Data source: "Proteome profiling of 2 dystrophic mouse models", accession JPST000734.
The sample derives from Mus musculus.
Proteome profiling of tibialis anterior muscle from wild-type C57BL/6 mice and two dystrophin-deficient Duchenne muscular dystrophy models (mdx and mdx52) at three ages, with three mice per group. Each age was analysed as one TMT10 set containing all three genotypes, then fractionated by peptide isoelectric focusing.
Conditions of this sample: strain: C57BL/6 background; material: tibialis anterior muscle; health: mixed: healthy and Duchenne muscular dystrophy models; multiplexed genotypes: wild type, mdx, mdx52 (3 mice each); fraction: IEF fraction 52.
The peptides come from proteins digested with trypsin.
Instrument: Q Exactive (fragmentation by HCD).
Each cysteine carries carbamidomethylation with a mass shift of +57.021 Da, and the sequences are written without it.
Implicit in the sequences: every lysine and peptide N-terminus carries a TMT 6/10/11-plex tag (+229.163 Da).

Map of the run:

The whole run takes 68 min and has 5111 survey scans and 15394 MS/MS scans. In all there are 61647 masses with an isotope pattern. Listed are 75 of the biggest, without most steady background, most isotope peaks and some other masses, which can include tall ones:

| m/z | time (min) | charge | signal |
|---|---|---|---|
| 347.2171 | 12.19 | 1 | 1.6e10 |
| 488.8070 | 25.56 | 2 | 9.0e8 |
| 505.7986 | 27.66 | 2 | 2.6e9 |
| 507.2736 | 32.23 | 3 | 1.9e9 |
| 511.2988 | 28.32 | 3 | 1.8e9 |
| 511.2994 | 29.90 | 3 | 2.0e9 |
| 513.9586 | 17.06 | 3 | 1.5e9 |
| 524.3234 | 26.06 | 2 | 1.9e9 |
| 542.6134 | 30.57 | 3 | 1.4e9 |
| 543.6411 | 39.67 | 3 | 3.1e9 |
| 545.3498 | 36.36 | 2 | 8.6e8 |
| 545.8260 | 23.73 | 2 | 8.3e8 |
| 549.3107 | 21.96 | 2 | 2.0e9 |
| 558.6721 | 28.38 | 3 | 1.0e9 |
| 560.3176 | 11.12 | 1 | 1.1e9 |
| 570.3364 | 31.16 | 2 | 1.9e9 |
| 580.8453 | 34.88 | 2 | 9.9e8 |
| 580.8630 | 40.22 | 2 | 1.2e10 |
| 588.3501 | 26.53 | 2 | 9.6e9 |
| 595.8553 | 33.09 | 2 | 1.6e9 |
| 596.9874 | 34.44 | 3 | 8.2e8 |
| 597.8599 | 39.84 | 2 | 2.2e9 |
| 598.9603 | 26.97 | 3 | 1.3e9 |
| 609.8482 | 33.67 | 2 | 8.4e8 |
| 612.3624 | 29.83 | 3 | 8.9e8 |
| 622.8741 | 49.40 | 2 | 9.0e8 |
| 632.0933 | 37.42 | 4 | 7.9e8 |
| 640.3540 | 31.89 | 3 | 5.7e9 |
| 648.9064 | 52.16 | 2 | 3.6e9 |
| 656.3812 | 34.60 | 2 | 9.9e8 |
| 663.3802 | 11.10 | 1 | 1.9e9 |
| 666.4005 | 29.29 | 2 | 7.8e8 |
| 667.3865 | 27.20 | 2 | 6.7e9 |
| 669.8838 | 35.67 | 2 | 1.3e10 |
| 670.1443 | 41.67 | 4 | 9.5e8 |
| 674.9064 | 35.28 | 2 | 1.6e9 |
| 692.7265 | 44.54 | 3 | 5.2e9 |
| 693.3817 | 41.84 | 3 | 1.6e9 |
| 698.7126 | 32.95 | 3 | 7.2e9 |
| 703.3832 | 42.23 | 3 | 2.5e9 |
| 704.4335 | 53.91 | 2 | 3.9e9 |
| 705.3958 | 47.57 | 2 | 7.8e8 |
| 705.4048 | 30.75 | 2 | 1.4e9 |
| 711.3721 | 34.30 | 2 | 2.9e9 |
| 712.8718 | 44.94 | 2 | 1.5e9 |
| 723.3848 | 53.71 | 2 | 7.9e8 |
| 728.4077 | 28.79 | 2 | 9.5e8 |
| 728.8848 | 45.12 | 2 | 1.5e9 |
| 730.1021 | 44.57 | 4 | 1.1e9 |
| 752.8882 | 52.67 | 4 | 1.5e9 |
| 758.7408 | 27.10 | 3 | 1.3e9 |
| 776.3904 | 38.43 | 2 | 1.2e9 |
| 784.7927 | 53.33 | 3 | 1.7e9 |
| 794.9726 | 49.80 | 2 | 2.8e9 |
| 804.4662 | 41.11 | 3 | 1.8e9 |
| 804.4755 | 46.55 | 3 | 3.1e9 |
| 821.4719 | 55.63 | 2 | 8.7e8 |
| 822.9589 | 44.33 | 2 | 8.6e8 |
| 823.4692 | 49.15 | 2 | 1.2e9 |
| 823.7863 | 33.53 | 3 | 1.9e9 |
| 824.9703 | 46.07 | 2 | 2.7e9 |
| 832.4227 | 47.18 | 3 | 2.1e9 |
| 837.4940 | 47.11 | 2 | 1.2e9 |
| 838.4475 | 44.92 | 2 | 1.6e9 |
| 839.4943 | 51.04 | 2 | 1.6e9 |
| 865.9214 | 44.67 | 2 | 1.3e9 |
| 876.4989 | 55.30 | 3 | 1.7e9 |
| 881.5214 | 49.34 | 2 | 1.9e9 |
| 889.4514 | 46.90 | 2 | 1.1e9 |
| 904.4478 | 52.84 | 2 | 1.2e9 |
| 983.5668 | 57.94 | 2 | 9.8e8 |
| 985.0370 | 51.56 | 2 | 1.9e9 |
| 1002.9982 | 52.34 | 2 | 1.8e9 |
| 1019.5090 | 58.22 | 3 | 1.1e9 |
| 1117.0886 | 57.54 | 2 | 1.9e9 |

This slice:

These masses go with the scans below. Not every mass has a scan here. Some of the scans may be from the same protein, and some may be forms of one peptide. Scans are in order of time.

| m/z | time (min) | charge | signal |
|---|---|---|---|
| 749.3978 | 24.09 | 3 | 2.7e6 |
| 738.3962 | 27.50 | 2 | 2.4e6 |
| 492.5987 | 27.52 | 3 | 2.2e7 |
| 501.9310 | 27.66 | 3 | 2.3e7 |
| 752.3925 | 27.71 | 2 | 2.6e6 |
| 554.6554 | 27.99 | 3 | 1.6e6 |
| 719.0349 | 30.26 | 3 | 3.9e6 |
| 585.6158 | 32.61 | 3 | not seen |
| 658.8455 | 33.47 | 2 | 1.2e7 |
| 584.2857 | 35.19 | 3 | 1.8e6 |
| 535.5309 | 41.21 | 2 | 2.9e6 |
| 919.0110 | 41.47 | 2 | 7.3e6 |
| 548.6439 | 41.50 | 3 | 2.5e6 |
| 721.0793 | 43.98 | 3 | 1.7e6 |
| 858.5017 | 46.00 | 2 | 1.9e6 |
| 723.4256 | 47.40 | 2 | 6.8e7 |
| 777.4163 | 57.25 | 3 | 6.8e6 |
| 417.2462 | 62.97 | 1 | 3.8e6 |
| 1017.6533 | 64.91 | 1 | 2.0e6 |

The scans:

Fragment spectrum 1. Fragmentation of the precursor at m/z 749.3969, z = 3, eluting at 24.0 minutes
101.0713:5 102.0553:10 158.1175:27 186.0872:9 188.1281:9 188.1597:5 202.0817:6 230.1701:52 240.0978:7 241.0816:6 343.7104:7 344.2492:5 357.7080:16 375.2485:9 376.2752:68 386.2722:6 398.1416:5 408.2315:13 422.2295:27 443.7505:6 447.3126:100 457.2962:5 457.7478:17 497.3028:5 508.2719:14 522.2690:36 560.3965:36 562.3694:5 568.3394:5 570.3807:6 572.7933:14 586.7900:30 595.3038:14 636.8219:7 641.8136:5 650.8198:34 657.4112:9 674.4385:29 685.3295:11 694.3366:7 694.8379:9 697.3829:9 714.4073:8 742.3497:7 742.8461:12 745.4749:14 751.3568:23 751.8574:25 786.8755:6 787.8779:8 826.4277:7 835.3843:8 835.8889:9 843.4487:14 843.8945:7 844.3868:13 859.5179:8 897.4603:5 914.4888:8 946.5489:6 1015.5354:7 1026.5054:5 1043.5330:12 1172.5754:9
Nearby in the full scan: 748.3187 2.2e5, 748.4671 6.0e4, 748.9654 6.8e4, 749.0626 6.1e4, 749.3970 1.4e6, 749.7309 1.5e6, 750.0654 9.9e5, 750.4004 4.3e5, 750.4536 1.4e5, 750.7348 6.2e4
Best hit: RQAEEAEEQSNANLAK (confidence 99%)
Protein: Myosin-8 (Myh8, P13542)
Peaks accounted for: immonium Q at 101.0713, immonium E at 102.0553, int(NA) at 186.0872, int(SN) at 202.0817, cleaved tag at 230.1701, b4++ at 357.7080, y1 at 376.2752, b1 at 386.2722, b5++ at 422.2295, y2 at 447.3126, b6++ at 457.7478, b2-NH3 at 497.3028, b7++ at 522.2690, y3 at 560.3965, b3-NH3 at 568.3394, b8++ at 586.7900, b9-H2O++ at 641.8136, b9++ at 650.8198, y4-NH3 at 657.4112, y4 at 674.4385, b10-H2O++ at 685.3295, b10++ at 694.3366, b10++ iso1 at 694.8379, b4-NH3 at 697.3829, b4 at 714.4073, b11-H2O++ at 742.3497, b11-NH3++ at 742.8461, y5 at 745.4749, b11++ at 751.3568, b11++ iso1 at 751.8574, b12++ at 786.8755, b5-NH3 at 826.4277, b13-NH3++ at 835.3843, b13-NH3++ iso1 at 835.8889, b5 at 843.4487, b13++ at 843.8945, y6 at 859.5179, b6-NH3 at 897.4603, b6 at 914.4888, y7 at 946.5489, a7 at 1015.5354, b7-NH3 at 1026.5054, b7 at 1043.5330, b8 at 1172.5754

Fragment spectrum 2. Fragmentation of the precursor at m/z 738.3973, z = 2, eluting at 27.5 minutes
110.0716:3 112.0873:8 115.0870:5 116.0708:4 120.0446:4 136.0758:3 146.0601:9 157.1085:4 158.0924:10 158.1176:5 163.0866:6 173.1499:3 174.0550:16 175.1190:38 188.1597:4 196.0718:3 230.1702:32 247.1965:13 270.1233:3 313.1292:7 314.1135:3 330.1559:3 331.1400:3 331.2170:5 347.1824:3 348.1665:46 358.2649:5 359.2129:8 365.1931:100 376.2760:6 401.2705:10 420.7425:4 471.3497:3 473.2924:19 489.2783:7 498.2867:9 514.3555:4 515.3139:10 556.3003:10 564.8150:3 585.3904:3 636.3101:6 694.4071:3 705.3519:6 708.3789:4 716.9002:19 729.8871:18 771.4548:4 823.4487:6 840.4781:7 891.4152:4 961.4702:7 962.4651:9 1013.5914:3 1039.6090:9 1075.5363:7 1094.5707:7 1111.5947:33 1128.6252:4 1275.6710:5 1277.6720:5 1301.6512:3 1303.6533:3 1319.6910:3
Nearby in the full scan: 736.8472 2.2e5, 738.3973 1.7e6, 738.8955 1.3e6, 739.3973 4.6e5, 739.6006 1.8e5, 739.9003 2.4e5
Best hit: ERPVEVGDW[Trp->Kynurenin]R (confidence 90%)
Protein: Troponin I, slow skeletal muscle (Tnni1, Q9WUZ5)
Peaks accounted for: immonium R-NH3 at 112.0873, y1-H2O at 157.1085, y1-NH3 at 158.0924, y1 at 175.1190, cleaved tag at 230.1702, a1 at 331.2170, y2-H2O at 347.1824, y2-NH3 at 348.1665, b1 at 359.2129, y2 at 365.1931, b5++ at 420.7425, b2-NH3 at 498.2867, b2 at 515.3139, b8++ at 556.3003, y5 at 636.3101, b4-NH3 at 694.4071, parent-NH3++ at 729.8871, b5-NH3 at 823.4487, b5 at 840.4781, y8 at 961.4702, b8-NH3 at 1094.5707, b8 at 1111.5947

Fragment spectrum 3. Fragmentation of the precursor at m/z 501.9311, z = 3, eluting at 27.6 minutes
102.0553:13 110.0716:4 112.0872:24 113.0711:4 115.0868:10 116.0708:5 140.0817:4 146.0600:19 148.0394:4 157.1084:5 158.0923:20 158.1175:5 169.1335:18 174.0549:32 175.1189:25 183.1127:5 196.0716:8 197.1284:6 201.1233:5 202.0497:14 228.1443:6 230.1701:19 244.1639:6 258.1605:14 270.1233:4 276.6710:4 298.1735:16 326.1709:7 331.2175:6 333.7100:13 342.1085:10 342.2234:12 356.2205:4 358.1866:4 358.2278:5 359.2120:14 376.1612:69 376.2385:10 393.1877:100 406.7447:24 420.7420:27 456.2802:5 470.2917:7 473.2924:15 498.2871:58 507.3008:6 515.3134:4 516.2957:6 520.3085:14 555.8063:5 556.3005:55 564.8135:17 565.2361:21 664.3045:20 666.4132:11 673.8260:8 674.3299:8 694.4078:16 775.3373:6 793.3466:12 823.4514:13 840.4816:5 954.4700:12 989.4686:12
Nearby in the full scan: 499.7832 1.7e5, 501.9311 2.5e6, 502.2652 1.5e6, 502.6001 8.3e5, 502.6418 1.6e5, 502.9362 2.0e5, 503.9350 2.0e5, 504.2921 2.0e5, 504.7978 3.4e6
Compared with scan 2, the neutral mass is about 27.99 Da heavier. Shared peaks include that scan's b1, b2, b5, b5++, b8++ and y1. Moved by the same mass: scan 2's y2 to 393.1877, y5 to 664.3045, y8 to 989.4686.
Best hit: ERPVEVGDW[Dioxidation]R (confidence 90%)
Protein: Troponin I, slow skeletal muscle (Tnni1, Q9WUZ5)
Peaks accounted for: immonium E at 102.0553, immonium R-NH3 at 112.0872, y1-H2O at 157.1084, y1-NH3 at 158.0923, int(PV-CO) at 169.1335, y1 at 175.1189, int(PV) at 197.1284, cleaved tag at 230.1701, b2++ at 258.1605, b3-NH3++ at 298.1735, int(PVE) at 326.1709, a1 at 331.2175, b4++ at 356.2205, b1 at 359.2120, y2-NH3 at 376.1612, y2 at 393.1877, b5++ at 420.7420, b2-NH3 at 498.2871, b2 at 515.3134, b8++ at 556.3005, y4 at 565.2361, y5 at 664.3045, b4-NH3 at 694.4078, y6-H2O at 775.3373, y6 at 793.3466, b5-NH3 at 823.4514, b5 at 840.4816, y8 at 989.4686

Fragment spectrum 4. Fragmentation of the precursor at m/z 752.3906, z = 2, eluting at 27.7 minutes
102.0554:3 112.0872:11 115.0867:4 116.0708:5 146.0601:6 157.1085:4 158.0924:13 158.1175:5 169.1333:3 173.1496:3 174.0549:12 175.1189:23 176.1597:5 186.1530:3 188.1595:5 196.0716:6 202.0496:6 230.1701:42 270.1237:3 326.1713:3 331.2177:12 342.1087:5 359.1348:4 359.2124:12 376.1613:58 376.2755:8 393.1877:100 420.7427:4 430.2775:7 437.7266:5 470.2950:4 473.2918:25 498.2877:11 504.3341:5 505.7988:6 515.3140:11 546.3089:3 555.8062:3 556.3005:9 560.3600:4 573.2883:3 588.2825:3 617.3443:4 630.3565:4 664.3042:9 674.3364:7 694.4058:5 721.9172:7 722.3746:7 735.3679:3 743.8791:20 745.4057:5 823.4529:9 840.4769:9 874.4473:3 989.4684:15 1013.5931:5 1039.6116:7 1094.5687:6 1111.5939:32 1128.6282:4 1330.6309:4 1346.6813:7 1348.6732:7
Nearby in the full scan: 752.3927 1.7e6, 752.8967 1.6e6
Same neutral mass as scan 3, at another charge and at about the same time. Shared peaks include that scan's b2, b5, b5++, b8++, y1, y2, y5 and y8.
Best hit: ERPVEVGDW[Dioxidation]R (confidence 90%)
Protein: Troponin I, slow skeletal muscle (Tnni1, Q9WUZ5)
Peaks accounted for: immonium E at 102.0554, immonium R-NH3 at 112.0872, y1-H2O at 157.1085, y1-NH3 at 158.0924, y1 at 175.1189, cleaved tag at 230.1701, int(PVE) at 326.1713, a1 at 331.2177, b1 at 359.2124, y2-NH3 at 376.1613, y2 at 393.1877, b5++ at 420.7427, b2-NH3 at 498.2877, b2 at 515.3140, b8++ at 556.3005, y9++ at 573.2883, y5 at 664.3042, b4-NH3 at 694.4058, parent-NH3++ at 743.8791, b5-NH3 at 823.4529, b5 at 840.4769, y8 at 989.4684, b8-NH3 at 1094.5687, b8 at 1111.5939

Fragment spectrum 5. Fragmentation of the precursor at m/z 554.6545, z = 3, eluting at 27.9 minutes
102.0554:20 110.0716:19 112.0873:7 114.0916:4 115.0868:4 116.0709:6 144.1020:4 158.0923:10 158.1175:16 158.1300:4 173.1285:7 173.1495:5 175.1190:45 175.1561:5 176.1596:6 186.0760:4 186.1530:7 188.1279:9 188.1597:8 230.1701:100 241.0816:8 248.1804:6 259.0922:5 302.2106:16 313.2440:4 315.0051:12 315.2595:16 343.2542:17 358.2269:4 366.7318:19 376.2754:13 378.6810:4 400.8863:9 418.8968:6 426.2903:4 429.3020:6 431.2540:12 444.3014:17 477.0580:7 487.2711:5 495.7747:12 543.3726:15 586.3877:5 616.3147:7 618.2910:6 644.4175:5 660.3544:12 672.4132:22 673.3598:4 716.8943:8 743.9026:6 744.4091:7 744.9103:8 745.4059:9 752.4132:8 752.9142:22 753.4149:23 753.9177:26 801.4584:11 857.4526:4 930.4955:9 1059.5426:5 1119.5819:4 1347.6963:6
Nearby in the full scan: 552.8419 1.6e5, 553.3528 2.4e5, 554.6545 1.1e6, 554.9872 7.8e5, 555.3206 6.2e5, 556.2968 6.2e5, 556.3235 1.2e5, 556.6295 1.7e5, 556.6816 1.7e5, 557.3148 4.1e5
Best hit: LTVEEEEAKR (confidence 99%)
Protein: Sodium/calcium exchanger 3 (Slc8a3, S4R2P9)
Peaks accounted for: immonium E at 102.0554, immonium R-NH3 at 112.0873, y1-NH3 at 158.0923, y1 at 175.1190, cleaved tag at 230.1701, y3++ at 302.2106, a1 at 315.2595, b1 at 343.2542, y4++ at 366.7318, b2-H2O at 426.2903, y5++ at 431.2540, b2 at 444.3014, y6++ at 495.7747, b3 at 543.3726, y3-NH3 at 586.3877, a4 at 644.4175, y9++ at 660.3544, b4 at 672.4132, b5 at 801.4584, b6 at 930.4955, b7 at 1059.5426, y7 at 1119.5819

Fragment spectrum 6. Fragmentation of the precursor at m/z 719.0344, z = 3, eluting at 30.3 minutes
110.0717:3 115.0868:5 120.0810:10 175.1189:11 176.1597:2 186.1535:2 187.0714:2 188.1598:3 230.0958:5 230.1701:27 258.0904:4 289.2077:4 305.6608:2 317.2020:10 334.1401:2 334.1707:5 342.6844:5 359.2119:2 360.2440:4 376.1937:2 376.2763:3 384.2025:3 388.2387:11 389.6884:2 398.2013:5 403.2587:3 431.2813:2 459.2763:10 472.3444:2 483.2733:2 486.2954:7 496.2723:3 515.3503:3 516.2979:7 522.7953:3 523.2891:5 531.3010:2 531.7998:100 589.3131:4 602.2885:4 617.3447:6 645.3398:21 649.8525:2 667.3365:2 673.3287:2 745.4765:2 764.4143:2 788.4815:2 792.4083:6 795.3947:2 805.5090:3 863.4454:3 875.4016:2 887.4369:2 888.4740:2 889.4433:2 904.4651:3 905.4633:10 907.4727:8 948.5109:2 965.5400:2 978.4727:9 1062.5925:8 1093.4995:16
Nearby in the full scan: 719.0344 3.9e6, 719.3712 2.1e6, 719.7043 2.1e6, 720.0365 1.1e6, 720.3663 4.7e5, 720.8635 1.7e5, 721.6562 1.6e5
Best hit: SAAGEFADDPCSSVKR (confidence 99%)
Protein: Catenin alpha-1 (Ctnna1, P26231)
Peaks accounted for: immonium F at 120.0810, y1 at 175.1189, int(GE) at 187.0714, int(PC-CO) at 230.0958, cleaved tag at 230.1701, int(PC) at 258.0904, a1 at 289.2077, b1 at 317.2020, int(GEF) at 334.1401, a2 at 360.2440, b2 at 388.2387, y5++ at 403.2587, a3 at 431.2813, b3 at 459.2763, y6++ at 483.2733, y2-NH3 at 515.3503, b4 at 516.2979, y7-H2O++ at 522.7953, y7-NH3++ at 523.2891, y7++ at 531.7998, y8++ at 589.3131, a5 at 617.3447, b5 at 645.3398, a6 at 764.4143, y5-NH3 at 788.4815, b6 at 792.4083, y5 at 805.5090, b7 at 863.4454, y6-NH3 at 948.5109, y6 at 965.5400, b8 at 978.4727, y7 at 1062.5925, b9 at 1093.4995

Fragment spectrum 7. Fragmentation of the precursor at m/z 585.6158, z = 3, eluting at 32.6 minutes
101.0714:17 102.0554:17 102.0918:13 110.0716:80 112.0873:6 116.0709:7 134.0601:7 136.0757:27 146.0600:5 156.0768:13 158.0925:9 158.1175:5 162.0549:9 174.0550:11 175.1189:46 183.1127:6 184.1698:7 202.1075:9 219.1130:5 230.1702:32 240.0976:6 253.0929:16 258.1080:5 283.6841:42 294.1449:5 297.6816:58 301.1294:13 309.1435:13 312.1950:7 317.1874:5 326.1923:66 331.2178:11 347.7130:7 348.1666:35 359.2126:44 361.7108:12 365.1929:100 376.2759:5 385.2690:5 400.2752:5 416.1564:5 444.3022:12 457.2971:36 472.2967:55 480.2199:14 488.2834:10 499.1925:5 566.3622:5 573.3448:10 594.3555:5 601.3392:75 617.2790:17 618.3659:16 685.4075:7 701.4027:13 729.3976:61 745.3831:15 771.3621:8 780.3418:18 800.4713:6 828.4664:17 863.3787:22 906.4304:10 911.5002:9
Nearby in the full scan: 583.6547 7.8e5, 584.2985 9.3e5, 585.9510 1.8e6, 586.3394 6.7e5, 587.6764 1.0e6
Best hit: EIEQVM[Oxidation]YHDW[Trp->Kynurenin]R (confidence 90%)
Protein: Small ribosomal subunit protein mS34 (Mrps34, Q9JIK9)
Peaks accounted for: immonium Q at 101.0714, immonium E at 102.0554, immonium H at 110.0716, immonium R-NH3 at 112.0873, immonium Y at 136.0757, y1-NH3 at 158.0925, y1 at 175.1189, cleaved tag at 230.1702, int(EQ-H2O) at 240.0976, int(HD) at 253.0929, int(EQ) at 258.1080, int(YH) at 301.1294, y4++ at 309.1435, a1 at 331.2178, y2-NH3 at 348.1666, b1 at 359.2126, y2 at 365.1929, int(YHD) at 416.1564, a2 at 444.3022, b2 at 472.2967, y3 at 480.2199, a3 at 573.3448, b3 at 601.3392, y4 at 617.2790, a4 at 701.4027, b4 at 729.3976, y5 at 780.3418, a5 at 800.4713, b5 at 828.4664, y6-CH4SO at 863.3787, b6-CH4SO at 911.5002

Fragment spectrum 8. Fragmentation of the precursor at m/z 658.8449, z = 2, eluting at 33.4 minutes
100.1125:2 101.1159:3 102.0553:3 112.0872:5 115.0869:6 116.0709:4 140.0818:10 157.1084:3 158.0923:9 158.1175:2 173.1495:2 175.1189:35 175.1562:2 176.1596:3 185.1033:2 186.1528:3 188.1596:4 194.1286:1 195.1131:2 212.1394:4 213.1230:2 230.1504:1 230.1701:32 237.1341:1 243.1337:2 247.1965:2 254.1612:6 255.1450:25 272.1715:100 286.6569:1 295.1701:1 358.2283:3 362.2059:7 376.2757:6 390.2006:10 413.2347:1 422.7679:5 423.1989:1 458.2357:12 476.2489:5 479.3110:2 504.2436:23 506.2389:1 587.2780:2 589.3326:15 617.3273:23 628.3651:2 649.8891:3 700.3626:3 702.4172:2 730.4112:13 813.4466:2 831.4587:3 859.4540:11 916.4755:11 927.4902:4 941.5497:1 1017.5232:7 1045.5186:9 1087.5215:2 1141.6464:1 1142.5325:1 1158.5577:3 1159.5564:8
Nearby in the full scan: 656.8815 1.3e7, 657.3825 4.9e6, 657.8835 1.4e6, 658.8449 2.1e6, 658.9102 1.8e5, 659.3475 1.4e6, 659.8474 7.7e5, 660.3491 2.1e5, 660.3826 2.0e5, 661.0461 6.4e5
Best hit: CNILEGEPR (confidence 99%)
Protein: Epidermal growth factor receptor (Egfr, Q01279)
Peaks accounted for: immonium E at 102.0553, immonium R-NH3 at 112.0872, y1-H2O at 157.1084, y1-NH3 at 158.0923, y1 at 175.1189, cleaved tag at 230.1701, int(LE) at 243.1337, y2-H2O at 254.1612, y2-NH3 at 255.1450, y2 at 272.1715, a1 at 362.2059, b1 at 390.2006, y4 at 458.2357, a2 at 476.2489, b2 at 504.2436, y5 at 587.2780, a3 at 589.3326, b3 at 617.3273, y6 at 700.3626, a4 at 702.4172, b4 at 730.4112, y7 at 813.4466, a5 at 831.4587, b5 at 859.4540, b6 at 916.4755, y8 at 927.4902, a7 at 1017.5232, b7 at 1045.5186

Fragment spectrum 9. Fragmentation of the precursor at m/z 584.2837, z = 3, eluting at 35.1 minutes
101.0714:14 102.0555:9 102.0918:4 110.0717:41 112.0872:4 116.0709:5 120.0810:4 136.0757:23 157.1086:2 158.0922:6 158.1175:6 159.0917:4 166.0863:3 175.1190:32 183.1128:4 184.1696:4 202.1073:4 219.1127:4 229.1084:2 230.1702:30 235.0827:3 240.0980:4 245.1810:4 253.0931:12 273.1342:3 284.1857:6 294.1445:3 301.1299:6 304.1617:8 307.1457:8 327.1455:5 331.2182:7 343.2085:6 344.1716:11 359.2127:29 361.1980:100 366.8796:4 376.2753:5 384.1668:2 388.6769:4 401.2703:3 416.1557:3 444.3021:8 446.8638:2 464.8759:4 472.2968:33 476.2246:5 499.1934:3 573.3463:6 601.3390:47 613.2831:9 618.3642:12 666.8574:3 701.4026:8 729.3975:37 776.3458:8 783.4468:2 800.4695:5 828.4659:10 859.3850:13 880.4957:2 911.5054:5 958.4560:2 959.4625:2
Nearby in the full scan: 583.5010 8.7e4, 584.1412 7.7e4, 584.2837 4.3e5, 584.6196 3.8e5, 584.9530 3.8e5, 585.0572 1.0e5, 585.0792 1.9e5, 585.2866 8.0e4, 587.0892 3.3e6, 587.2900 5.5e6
Against scan 7, the neutral mass is about 4.00 Da lighter. Shared peaks include that scan's b1, b2, b3, b4, b5 and y1. Moved by the same mass, divided by the ion's charge: that scan's y2 to 361.1980, y3 to 476.2246, y4 to 613.2831, y4++ to 307.1457, y5 to 776.3458.
Best hit: EIEQVM[Oxidation]YHDWR (confidence 99%)
Protein: Small ribosomal subunit protein mS34 (Mrps34, Q9JIK9)
Peaks accounted for: immonium Q at 101.0714, immonium E at 102.0555, immonium H at 110.0717, immonium R-NH3 at 112.0872, immonium Y at 136.0757, y1-H2O at 157.1086, y1-NH3 at 158.0922, immonium W at 159.0917, y1 at 175.1190, cleaved tag at 230.1702, int(HD) at 253.0931, int(YH-CO) at 273.1342, int(YH) at 301.1299, y4++ at 307.1457, a1 at 331.2182, y2-NH3 at 344.1716, b1 at 359.2127, y2 at 361.1980, y5++ at 388.6769, int(YHD) at 416.1557, a2 at 444.3021, b2 at 472.2968, y3 at 476.2246, a3 at 573.3463, b3 at 601.3390, y4 at 613.2831, a4 at 701.4026, b4 at 729.3975, y5 at 776.3458, a5 at 800.4695, b5 at 828.4659, y6-CH4SO at 859.3850, b6-CH4SO at 911.5054, y7-CH4SO at 958.4560, y7-CH4SO iso1 at 959.4625

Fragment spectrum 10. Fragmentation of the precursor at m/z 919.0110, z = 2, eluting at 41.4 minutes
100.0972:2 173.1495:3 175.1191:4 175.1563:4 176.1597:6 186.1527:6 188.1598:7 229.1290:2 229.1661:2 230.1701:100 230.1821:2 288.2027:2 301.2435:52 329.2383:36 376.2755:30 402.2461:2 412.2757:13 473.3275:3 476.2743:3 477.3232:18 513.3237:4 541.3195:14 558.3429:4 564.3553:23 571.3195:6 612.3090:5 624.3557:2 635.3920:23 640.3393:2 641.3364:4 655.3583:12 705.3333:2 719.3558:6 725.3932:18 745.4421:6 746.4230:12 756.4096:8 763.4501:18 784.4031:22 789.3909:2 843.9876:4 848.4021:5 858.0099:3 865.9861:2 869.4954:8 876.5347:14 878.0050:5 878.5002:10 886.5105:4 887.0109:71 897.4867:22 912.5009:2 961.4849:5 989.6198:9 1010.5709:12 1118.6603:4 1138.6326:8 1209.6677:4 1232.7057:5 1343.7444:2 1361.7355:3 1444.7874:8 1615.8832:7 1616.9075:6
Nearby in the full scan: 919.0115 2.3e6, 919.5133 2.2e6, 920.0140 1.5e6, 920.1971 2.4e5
Best hit: VM[Oxidation]ENELIQASTK (confidence 99%)
Protein: T-cell activation inhibitor, mitochondrial (TCAIM, Q66JZ4)
Peaks accounted for: cleaved tag at 230.1701, a1 at 301.2435, b1 at 329.2383, y1 at 376.2755, b2-CH4SO at 412.2757, b2 at 476.2743, y2 at 477.3232, b3-CH4SO at 541.3195, y3 at 564.3553, y4 at 635.3920, b4-CH4SO at 655.3583, b4 at 719.3558, y5-H2O at 745.4421, y5-NH3 at 746.4230, y5 at 763.4501, b5-CH4SO at 784.4031, b5 at 848.4021, y6 at 876.5347, parent-CH4SO++ at 887.0109, b6-CH4SO at 897.4867, b6 at 961.4849, y7 at 989.6198, b7-CH4SO at 1010.5709, y8 at 1118.6603, b8-CH4SO at 1138.6326, b9-CH4SO at 1209.6677, y9 at 1232.7057, y10-H2O at 1343.7444, y10 at 1361.7355, y11-CH4SO at 1444.7874

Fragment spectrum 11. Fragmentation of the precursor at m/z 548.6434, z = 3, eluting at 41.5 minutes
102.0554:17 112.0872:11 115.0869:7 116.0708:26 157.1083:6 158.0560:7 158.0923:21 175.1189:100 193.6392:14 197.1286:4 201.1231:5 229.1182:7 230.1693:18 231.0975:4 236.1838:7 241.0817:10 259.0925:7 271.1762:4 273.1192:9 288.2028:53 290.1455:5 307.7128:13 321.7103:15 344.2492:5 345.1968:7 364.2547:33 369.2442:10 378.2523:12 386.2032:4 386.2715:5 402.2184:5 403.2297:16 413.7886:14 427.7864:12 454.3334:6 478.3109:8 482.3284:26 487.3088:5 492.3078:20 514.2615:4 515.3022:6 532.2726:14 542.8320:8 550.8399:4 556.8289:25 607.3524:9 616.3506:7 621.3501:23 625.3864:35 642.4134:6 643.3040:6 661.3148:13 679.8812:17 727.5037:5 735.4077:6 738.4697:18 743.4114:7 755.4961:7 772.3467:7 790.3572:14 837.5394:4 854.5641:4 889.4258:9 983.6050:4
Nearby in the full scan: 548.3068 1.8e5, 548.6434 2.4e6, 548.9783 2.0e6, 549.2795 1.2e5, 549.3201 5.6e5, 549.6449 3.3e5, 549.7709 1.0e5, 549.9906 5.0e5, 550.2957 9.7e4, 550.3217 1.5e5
Best hit: RIQ[Deamidated]LLEEELDR (confidence 95%)
Protein: Tropomyosin alpha-4 chain (Tpm4, Q6IRU2)
Peaks accounted for: immonium E at 102.0554, immonium R-NH3 at 112.0872, y1-H2O at 157.1083, y1-NH3 at 158.0923, y1 at 175.1189, b1++ at 193.6392, int(LD-CO) at 201.1231, int(LD) at 229.1182, cleaved tag at 230.1693, int(EE-CO) at 231.0975, int(EE-H2O) at 241.0817, int(EE) at 259.0925, y2-NH3 at 273.1192, y2 at 290.1455, y3-NH3 at 386.2032, b1 at 386.2715, y3 at 403.2297, b5++ at 427.7864, b2-NH3 at 482.3284, b6++ at 492.3078, y4-H2O at 514.2615, y4 at 532.2726, b7++ at 556.8289, b8++ at 621.3501, y5-H2O at 643.3040, y5 at 661.3148, b10++ at 735.4077, y6-H2O at 772.3467, y6 at 790.3572, b5-NH3 at 837.5394, b5 at 854.5641, b6 at 983.6050

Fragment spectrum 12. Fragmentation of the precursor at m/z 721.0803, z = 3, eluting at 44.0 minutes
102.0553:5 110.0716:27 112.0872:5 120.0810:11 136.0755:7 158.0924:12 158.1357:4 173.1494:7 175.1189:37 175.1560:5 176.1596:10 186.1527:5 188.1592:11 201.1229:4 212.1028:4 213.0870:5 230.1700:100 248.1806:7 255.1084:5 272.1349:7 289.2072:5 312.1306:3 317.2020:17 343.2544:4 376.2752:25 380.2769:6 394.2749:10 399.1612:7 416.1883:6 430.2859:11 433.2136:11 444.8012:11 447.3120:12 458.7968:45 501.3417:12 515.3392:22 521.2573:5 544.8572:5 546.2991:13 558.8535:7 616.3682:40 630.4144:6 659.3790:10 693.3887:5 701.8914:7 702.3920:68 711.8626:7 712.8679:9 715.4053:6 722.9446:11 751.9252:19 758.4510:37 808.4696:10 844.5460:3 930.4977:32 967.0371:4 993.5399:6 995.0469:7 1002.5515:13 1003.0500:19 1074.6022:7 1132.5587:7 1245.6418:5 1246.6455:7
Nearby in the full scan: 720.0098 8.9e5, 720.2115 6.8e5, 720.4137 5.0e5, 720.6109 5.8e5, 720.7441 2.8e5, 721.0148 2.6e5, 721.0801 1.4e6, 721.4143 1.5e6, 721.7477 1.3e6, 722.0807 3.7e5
Best hit: SLKEISDGDVIISGNR (confidence 99%)
Protein: Epidermal growth factor receptor (Egfr, Q01279)
Peaks accounted for: immonium E at 102.0553, immonium R-NH3 at 112.0872, y1-NH3 at 158.0924, y1 at 175.1189, int(IS) at 201.1229, cleaved tag at 230.1700, y2-NH3 at 272.1349, a1 at 289.2072, b1 at 317.2020, b3++ at 394.2749, y4-NH3 at 416.1883, b2 at 430.2859, y4 at 433.2136, b4++ at 458.7968, b5++ at 515.3392, y5 at 546.2991, b6++ at 558.8535, b7++ at 616.3682, y6 at 659.3790, b9-H2O++ at 693.3887, b9++ at 702.3920, parent-NH3+++ at 715.4053, b10++ at 751.9252, y7 at 758.4510, b11++ at 808.4696, y9 at 930.4977, y11 at 1132.5587, y12 at 1245.6418, y12 iso1 at 1246.6455

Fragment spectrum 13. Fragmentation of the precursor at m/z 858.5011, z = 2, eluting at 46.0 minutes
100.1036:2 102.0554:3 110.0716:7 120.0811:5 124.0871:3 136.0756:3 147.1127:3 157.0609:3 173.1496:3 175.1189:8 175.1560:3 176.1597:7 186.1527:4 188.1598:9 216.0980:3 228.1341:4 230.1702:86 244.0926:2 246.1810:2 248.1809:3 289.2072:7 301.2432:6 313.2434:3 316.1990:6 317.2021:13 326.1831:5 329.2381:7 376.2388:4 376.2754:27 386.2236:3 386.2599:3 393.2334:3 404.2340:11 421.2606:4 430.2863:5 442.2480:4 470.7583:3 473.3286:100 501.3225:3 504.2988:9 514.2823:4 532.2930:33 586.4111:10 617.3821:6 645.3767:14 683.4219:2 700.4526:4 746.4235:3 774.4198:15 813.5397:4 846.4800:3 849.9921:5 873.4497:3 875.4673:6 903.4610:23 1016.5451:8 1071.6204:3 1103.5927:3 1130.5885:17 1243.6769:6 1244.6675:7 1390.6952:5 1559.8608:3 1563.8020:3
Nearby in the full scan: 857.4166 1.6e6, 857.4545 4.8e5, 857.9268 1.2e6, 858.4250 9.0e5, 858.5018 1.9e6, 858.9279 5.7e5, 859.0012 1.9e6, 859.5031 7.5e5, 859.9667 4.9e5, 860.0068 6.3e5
Best hit: SSQIEELNLPK (confidence 99%)
Protein: Serine (or cysteine) peptidase inhibitor, clade A, member 3K (Serpina3k, A0A0R4J0I1)
Peaks accounted for: immonium E at 102.0554, int(SQ) at 216.0980, int(LN) at 228.1341, cleaved tag at 230.1702, a1 at 289.2072, b1 at 317.2021, a2 at 376.2388, y1 at 376.2754, b2-H2O at 386.2236, b2 at 404.2340, y2 at 473.3286, a3 at 504.2988, b3-H2O at 514.2823, b3 at 532.2930, y3 at 586.4111, a4 at 617.3821, b4 at 645.3767, y4-NH3 at 683.4219, y4 at 700.4526, a5 at 746.4235, b5 at 774.4198, y5 at 813.5397, parent-NH3++ at 849.9921, a6 at 875.4673, b6 at 903.4610, b7 at 1016.5451, y7 at 1071.6204, b8 at 1130.5885, b9 at 1243.6769

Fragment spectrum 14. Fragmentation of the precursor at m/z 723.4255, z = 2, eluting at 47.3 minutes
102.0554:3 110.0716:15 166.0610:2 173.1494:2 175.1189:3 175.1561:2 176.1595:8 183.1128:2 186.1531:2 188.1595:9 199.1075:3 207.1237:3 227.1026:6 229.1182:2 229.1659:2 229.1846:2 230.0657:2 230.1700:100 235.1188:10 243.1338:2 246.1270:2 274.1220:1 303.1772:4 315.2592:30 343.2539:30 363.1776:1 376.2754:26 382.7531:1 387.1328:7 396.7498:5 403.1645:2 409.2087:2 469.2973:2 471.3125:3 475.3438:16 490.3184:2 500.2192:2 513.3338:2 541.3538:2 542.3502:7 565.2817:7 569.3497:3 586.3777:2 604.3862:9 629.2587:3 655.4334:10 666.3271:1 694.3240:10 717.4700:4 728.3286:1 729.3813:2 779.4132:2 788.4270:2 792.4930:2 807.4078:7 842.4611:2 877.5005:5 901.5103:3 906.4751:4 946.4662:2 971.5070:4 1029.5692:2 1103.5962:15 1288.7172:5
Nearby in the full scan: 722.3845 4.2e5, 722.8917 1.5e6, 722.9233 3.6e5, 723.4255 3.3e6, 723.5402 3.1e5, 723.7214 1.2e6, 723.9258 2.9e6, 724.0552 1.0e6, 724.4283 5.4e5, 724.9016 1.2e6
Best hit: LPECLEVK (confidence 99%)
Protein: Beta-2-glycoprotein 1 (Apoh, Q01339)
Peaks accounted for: immonium E at 102.0554, cleaved tag at 230.1700, a1 at 315.2592, b1 at 343.2539, y1 at 376.2754, int(PEC) at 387.1328, int(ECL) at 403.1645, y2 at 475.3438, int(PECL) at 500.2192, a3 at 541.3538, b3 at 569.3497, y3-H2O at 586.3777, y3 at 604.3862, int(PECLE) at 629.2587, y4 at 717.4700, int(PECLEV) at 728.3286, b4 at 729.3813, b5 at 842.4611, y5 at 877.5005, b6 at 971.5070, y7 at 1103.5962

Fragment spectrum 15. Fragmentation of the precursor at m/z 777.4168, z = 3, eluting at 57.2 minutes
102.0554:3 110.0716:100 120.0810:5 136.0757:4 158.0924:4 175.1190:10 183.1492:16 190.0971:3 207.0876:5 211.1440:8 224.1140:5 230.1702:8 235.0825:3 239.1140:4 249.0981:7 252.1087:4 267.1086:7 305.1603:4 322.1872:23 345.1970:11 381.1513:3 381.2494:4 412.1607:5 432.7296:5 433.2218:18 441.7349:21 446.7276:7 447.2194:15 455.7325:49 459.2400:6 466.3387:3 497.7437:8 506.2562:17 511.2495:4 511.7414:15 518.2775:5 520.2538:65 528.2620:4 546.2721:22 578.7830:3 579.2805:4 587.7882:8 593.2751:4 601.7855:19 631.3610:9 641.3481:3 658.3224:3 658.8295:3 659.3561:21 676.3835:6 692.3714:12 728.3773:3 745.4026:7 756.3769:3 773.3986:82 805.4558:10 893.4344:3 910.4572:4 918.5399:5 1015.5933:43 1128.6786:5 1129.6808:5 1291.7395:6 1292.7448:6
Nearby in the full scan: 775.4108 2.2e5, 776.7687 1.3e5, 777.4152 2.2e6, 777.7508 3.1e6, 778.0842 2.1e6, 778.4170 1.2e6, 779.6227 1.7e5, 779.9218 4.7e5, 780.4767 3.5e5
Best hit: DNSLNHEYLPILGLAEFR (confidence 99%)
Protein: Aspartate aminotransferase, cytoplasmic (Got1, P05201)
Peaks accounted for: immonium E at 102.0554, immonium H at 110.0716, immonium F at 120.0810, immonium Y at 136.0757, y1-NH3 at 158.0924, y1 at 175.1190, int(LP-CO) at 183.1492, int(LP) at 211.1440, int(NH-CO) at 224.1140, cleaved tag at 230.1702, int(HE-CO) at 239.1140, int(HE-H2O) at 249.0981, int(NH) at 252.1087, int(HE) at 267.1086, y2-NH3 at 305.1603, y2 at 322.1872, b1 at 345.1970, int(NHE) at 381.1513, int(PILG) at 381.2494, y3-H2O at 433.2218, b6-H2O++ at 446.7276, b6-NH3++ at 447.2194, b6++ at 455.7325, b2 at 459.2400, b7-H2O++ at 511.2495, b7-NH3++ at 511.7414, a3 at 518.2775, b7++ at 520.2538, b3-H2O at 528.2620, b3 at 546.2721, b8-NH3++ at 593.2751, b8++ at 601.7855, a4 at 631.3610, b4-H2O at 641.3481, b9++ at 658.3224, b9++ iso1 at 658.8295, b4 at 659.3561, y6 at 692.3714, a5 at 745.4026, b5-NH3 at 756.3769, b5 at 773.3986, y7 at 805.4558, b6-NH3 at 893.4344, b6 at 910.4572, y8 at 918.5399, y9 at 1015.5933, y10 at 1128.6786, y10 iso1 at 1129.6808, y11 at 1291.7395, y11 iso1 at 1292.7448

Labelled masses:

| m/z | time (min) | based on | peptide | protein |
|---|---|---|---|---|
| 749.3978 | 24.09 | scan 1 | RQAEEAEEQSNANLAK | Myh8 |
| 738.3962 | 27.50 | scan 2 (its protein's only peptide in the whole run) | ERPVEVGDW[Trp->Kynurenin]R | Tnni1 (rests on one peptide) |
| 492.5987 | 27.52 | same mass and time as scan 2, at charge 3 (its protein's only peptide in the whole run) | ERPVEVGDW[Trp->Kynurenin]R | Tnni1 (rests on one peptide) |
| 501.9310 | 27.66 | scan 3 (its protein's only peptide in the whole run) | ERPVEVGDW[Dioxidation]R | Tnni1 (rests on one peptide) |
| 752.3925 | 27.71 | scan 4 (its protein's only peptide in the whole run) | ERPVEVGDW[Dioxidation]R | Tnni1 (rests on one peptide) |
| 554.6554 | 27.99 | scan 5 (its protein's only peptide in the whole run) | LTVEEEEAKR | Slc8a3 (rests on one peptide) |
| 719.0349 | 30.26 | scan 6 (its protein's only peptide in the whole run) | SAAGEFADDPCSSVKR | Ctnna1 (rests on one peptide) |
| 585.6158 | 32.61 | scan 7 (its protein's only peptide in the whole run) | EIEQVM[Oxidation]YHDW[Trp->Kynurenin]R | Mrps34 (rests on one peptide) |
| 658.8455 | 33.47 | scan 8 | CNILEGEPR | Egfr |
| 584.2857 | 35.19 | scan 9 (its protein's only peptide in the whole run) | EIEQVM[Oxidation]YHDWR | Mrps34 (rests on one peptide) |
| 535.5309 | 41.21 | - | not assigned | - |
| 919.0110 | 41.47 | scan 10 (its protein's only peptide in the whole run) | VM[Oxidation]ENELIQASTK | TCAIM (rests on one peptide) |
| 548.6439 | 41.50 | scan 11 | RIQ[Deamidated]LLEEELDR | Tpm4 |
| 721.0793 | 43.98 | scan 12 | SLKEISDGDVIISGNR | Egfr |
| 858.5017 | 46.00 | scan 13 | SSQIEELNLPK | Serpina3k |
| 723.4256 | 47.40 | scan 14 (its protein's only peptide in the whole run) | LPECLEVK | Apoh (rests on one peptide) |
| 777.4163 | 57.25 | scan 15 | DNSLNHEYLPILGLAEFR | Got1 |
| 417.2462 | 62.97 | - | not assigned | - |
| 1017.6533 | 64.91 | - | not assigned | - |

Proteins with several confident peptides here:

- Scans 8 and 12: 2 peptides of Epidermal growth factor receptor (Egfr, Q01279). These scans cover residues 452-467 and 539-547 of its 1210 residues.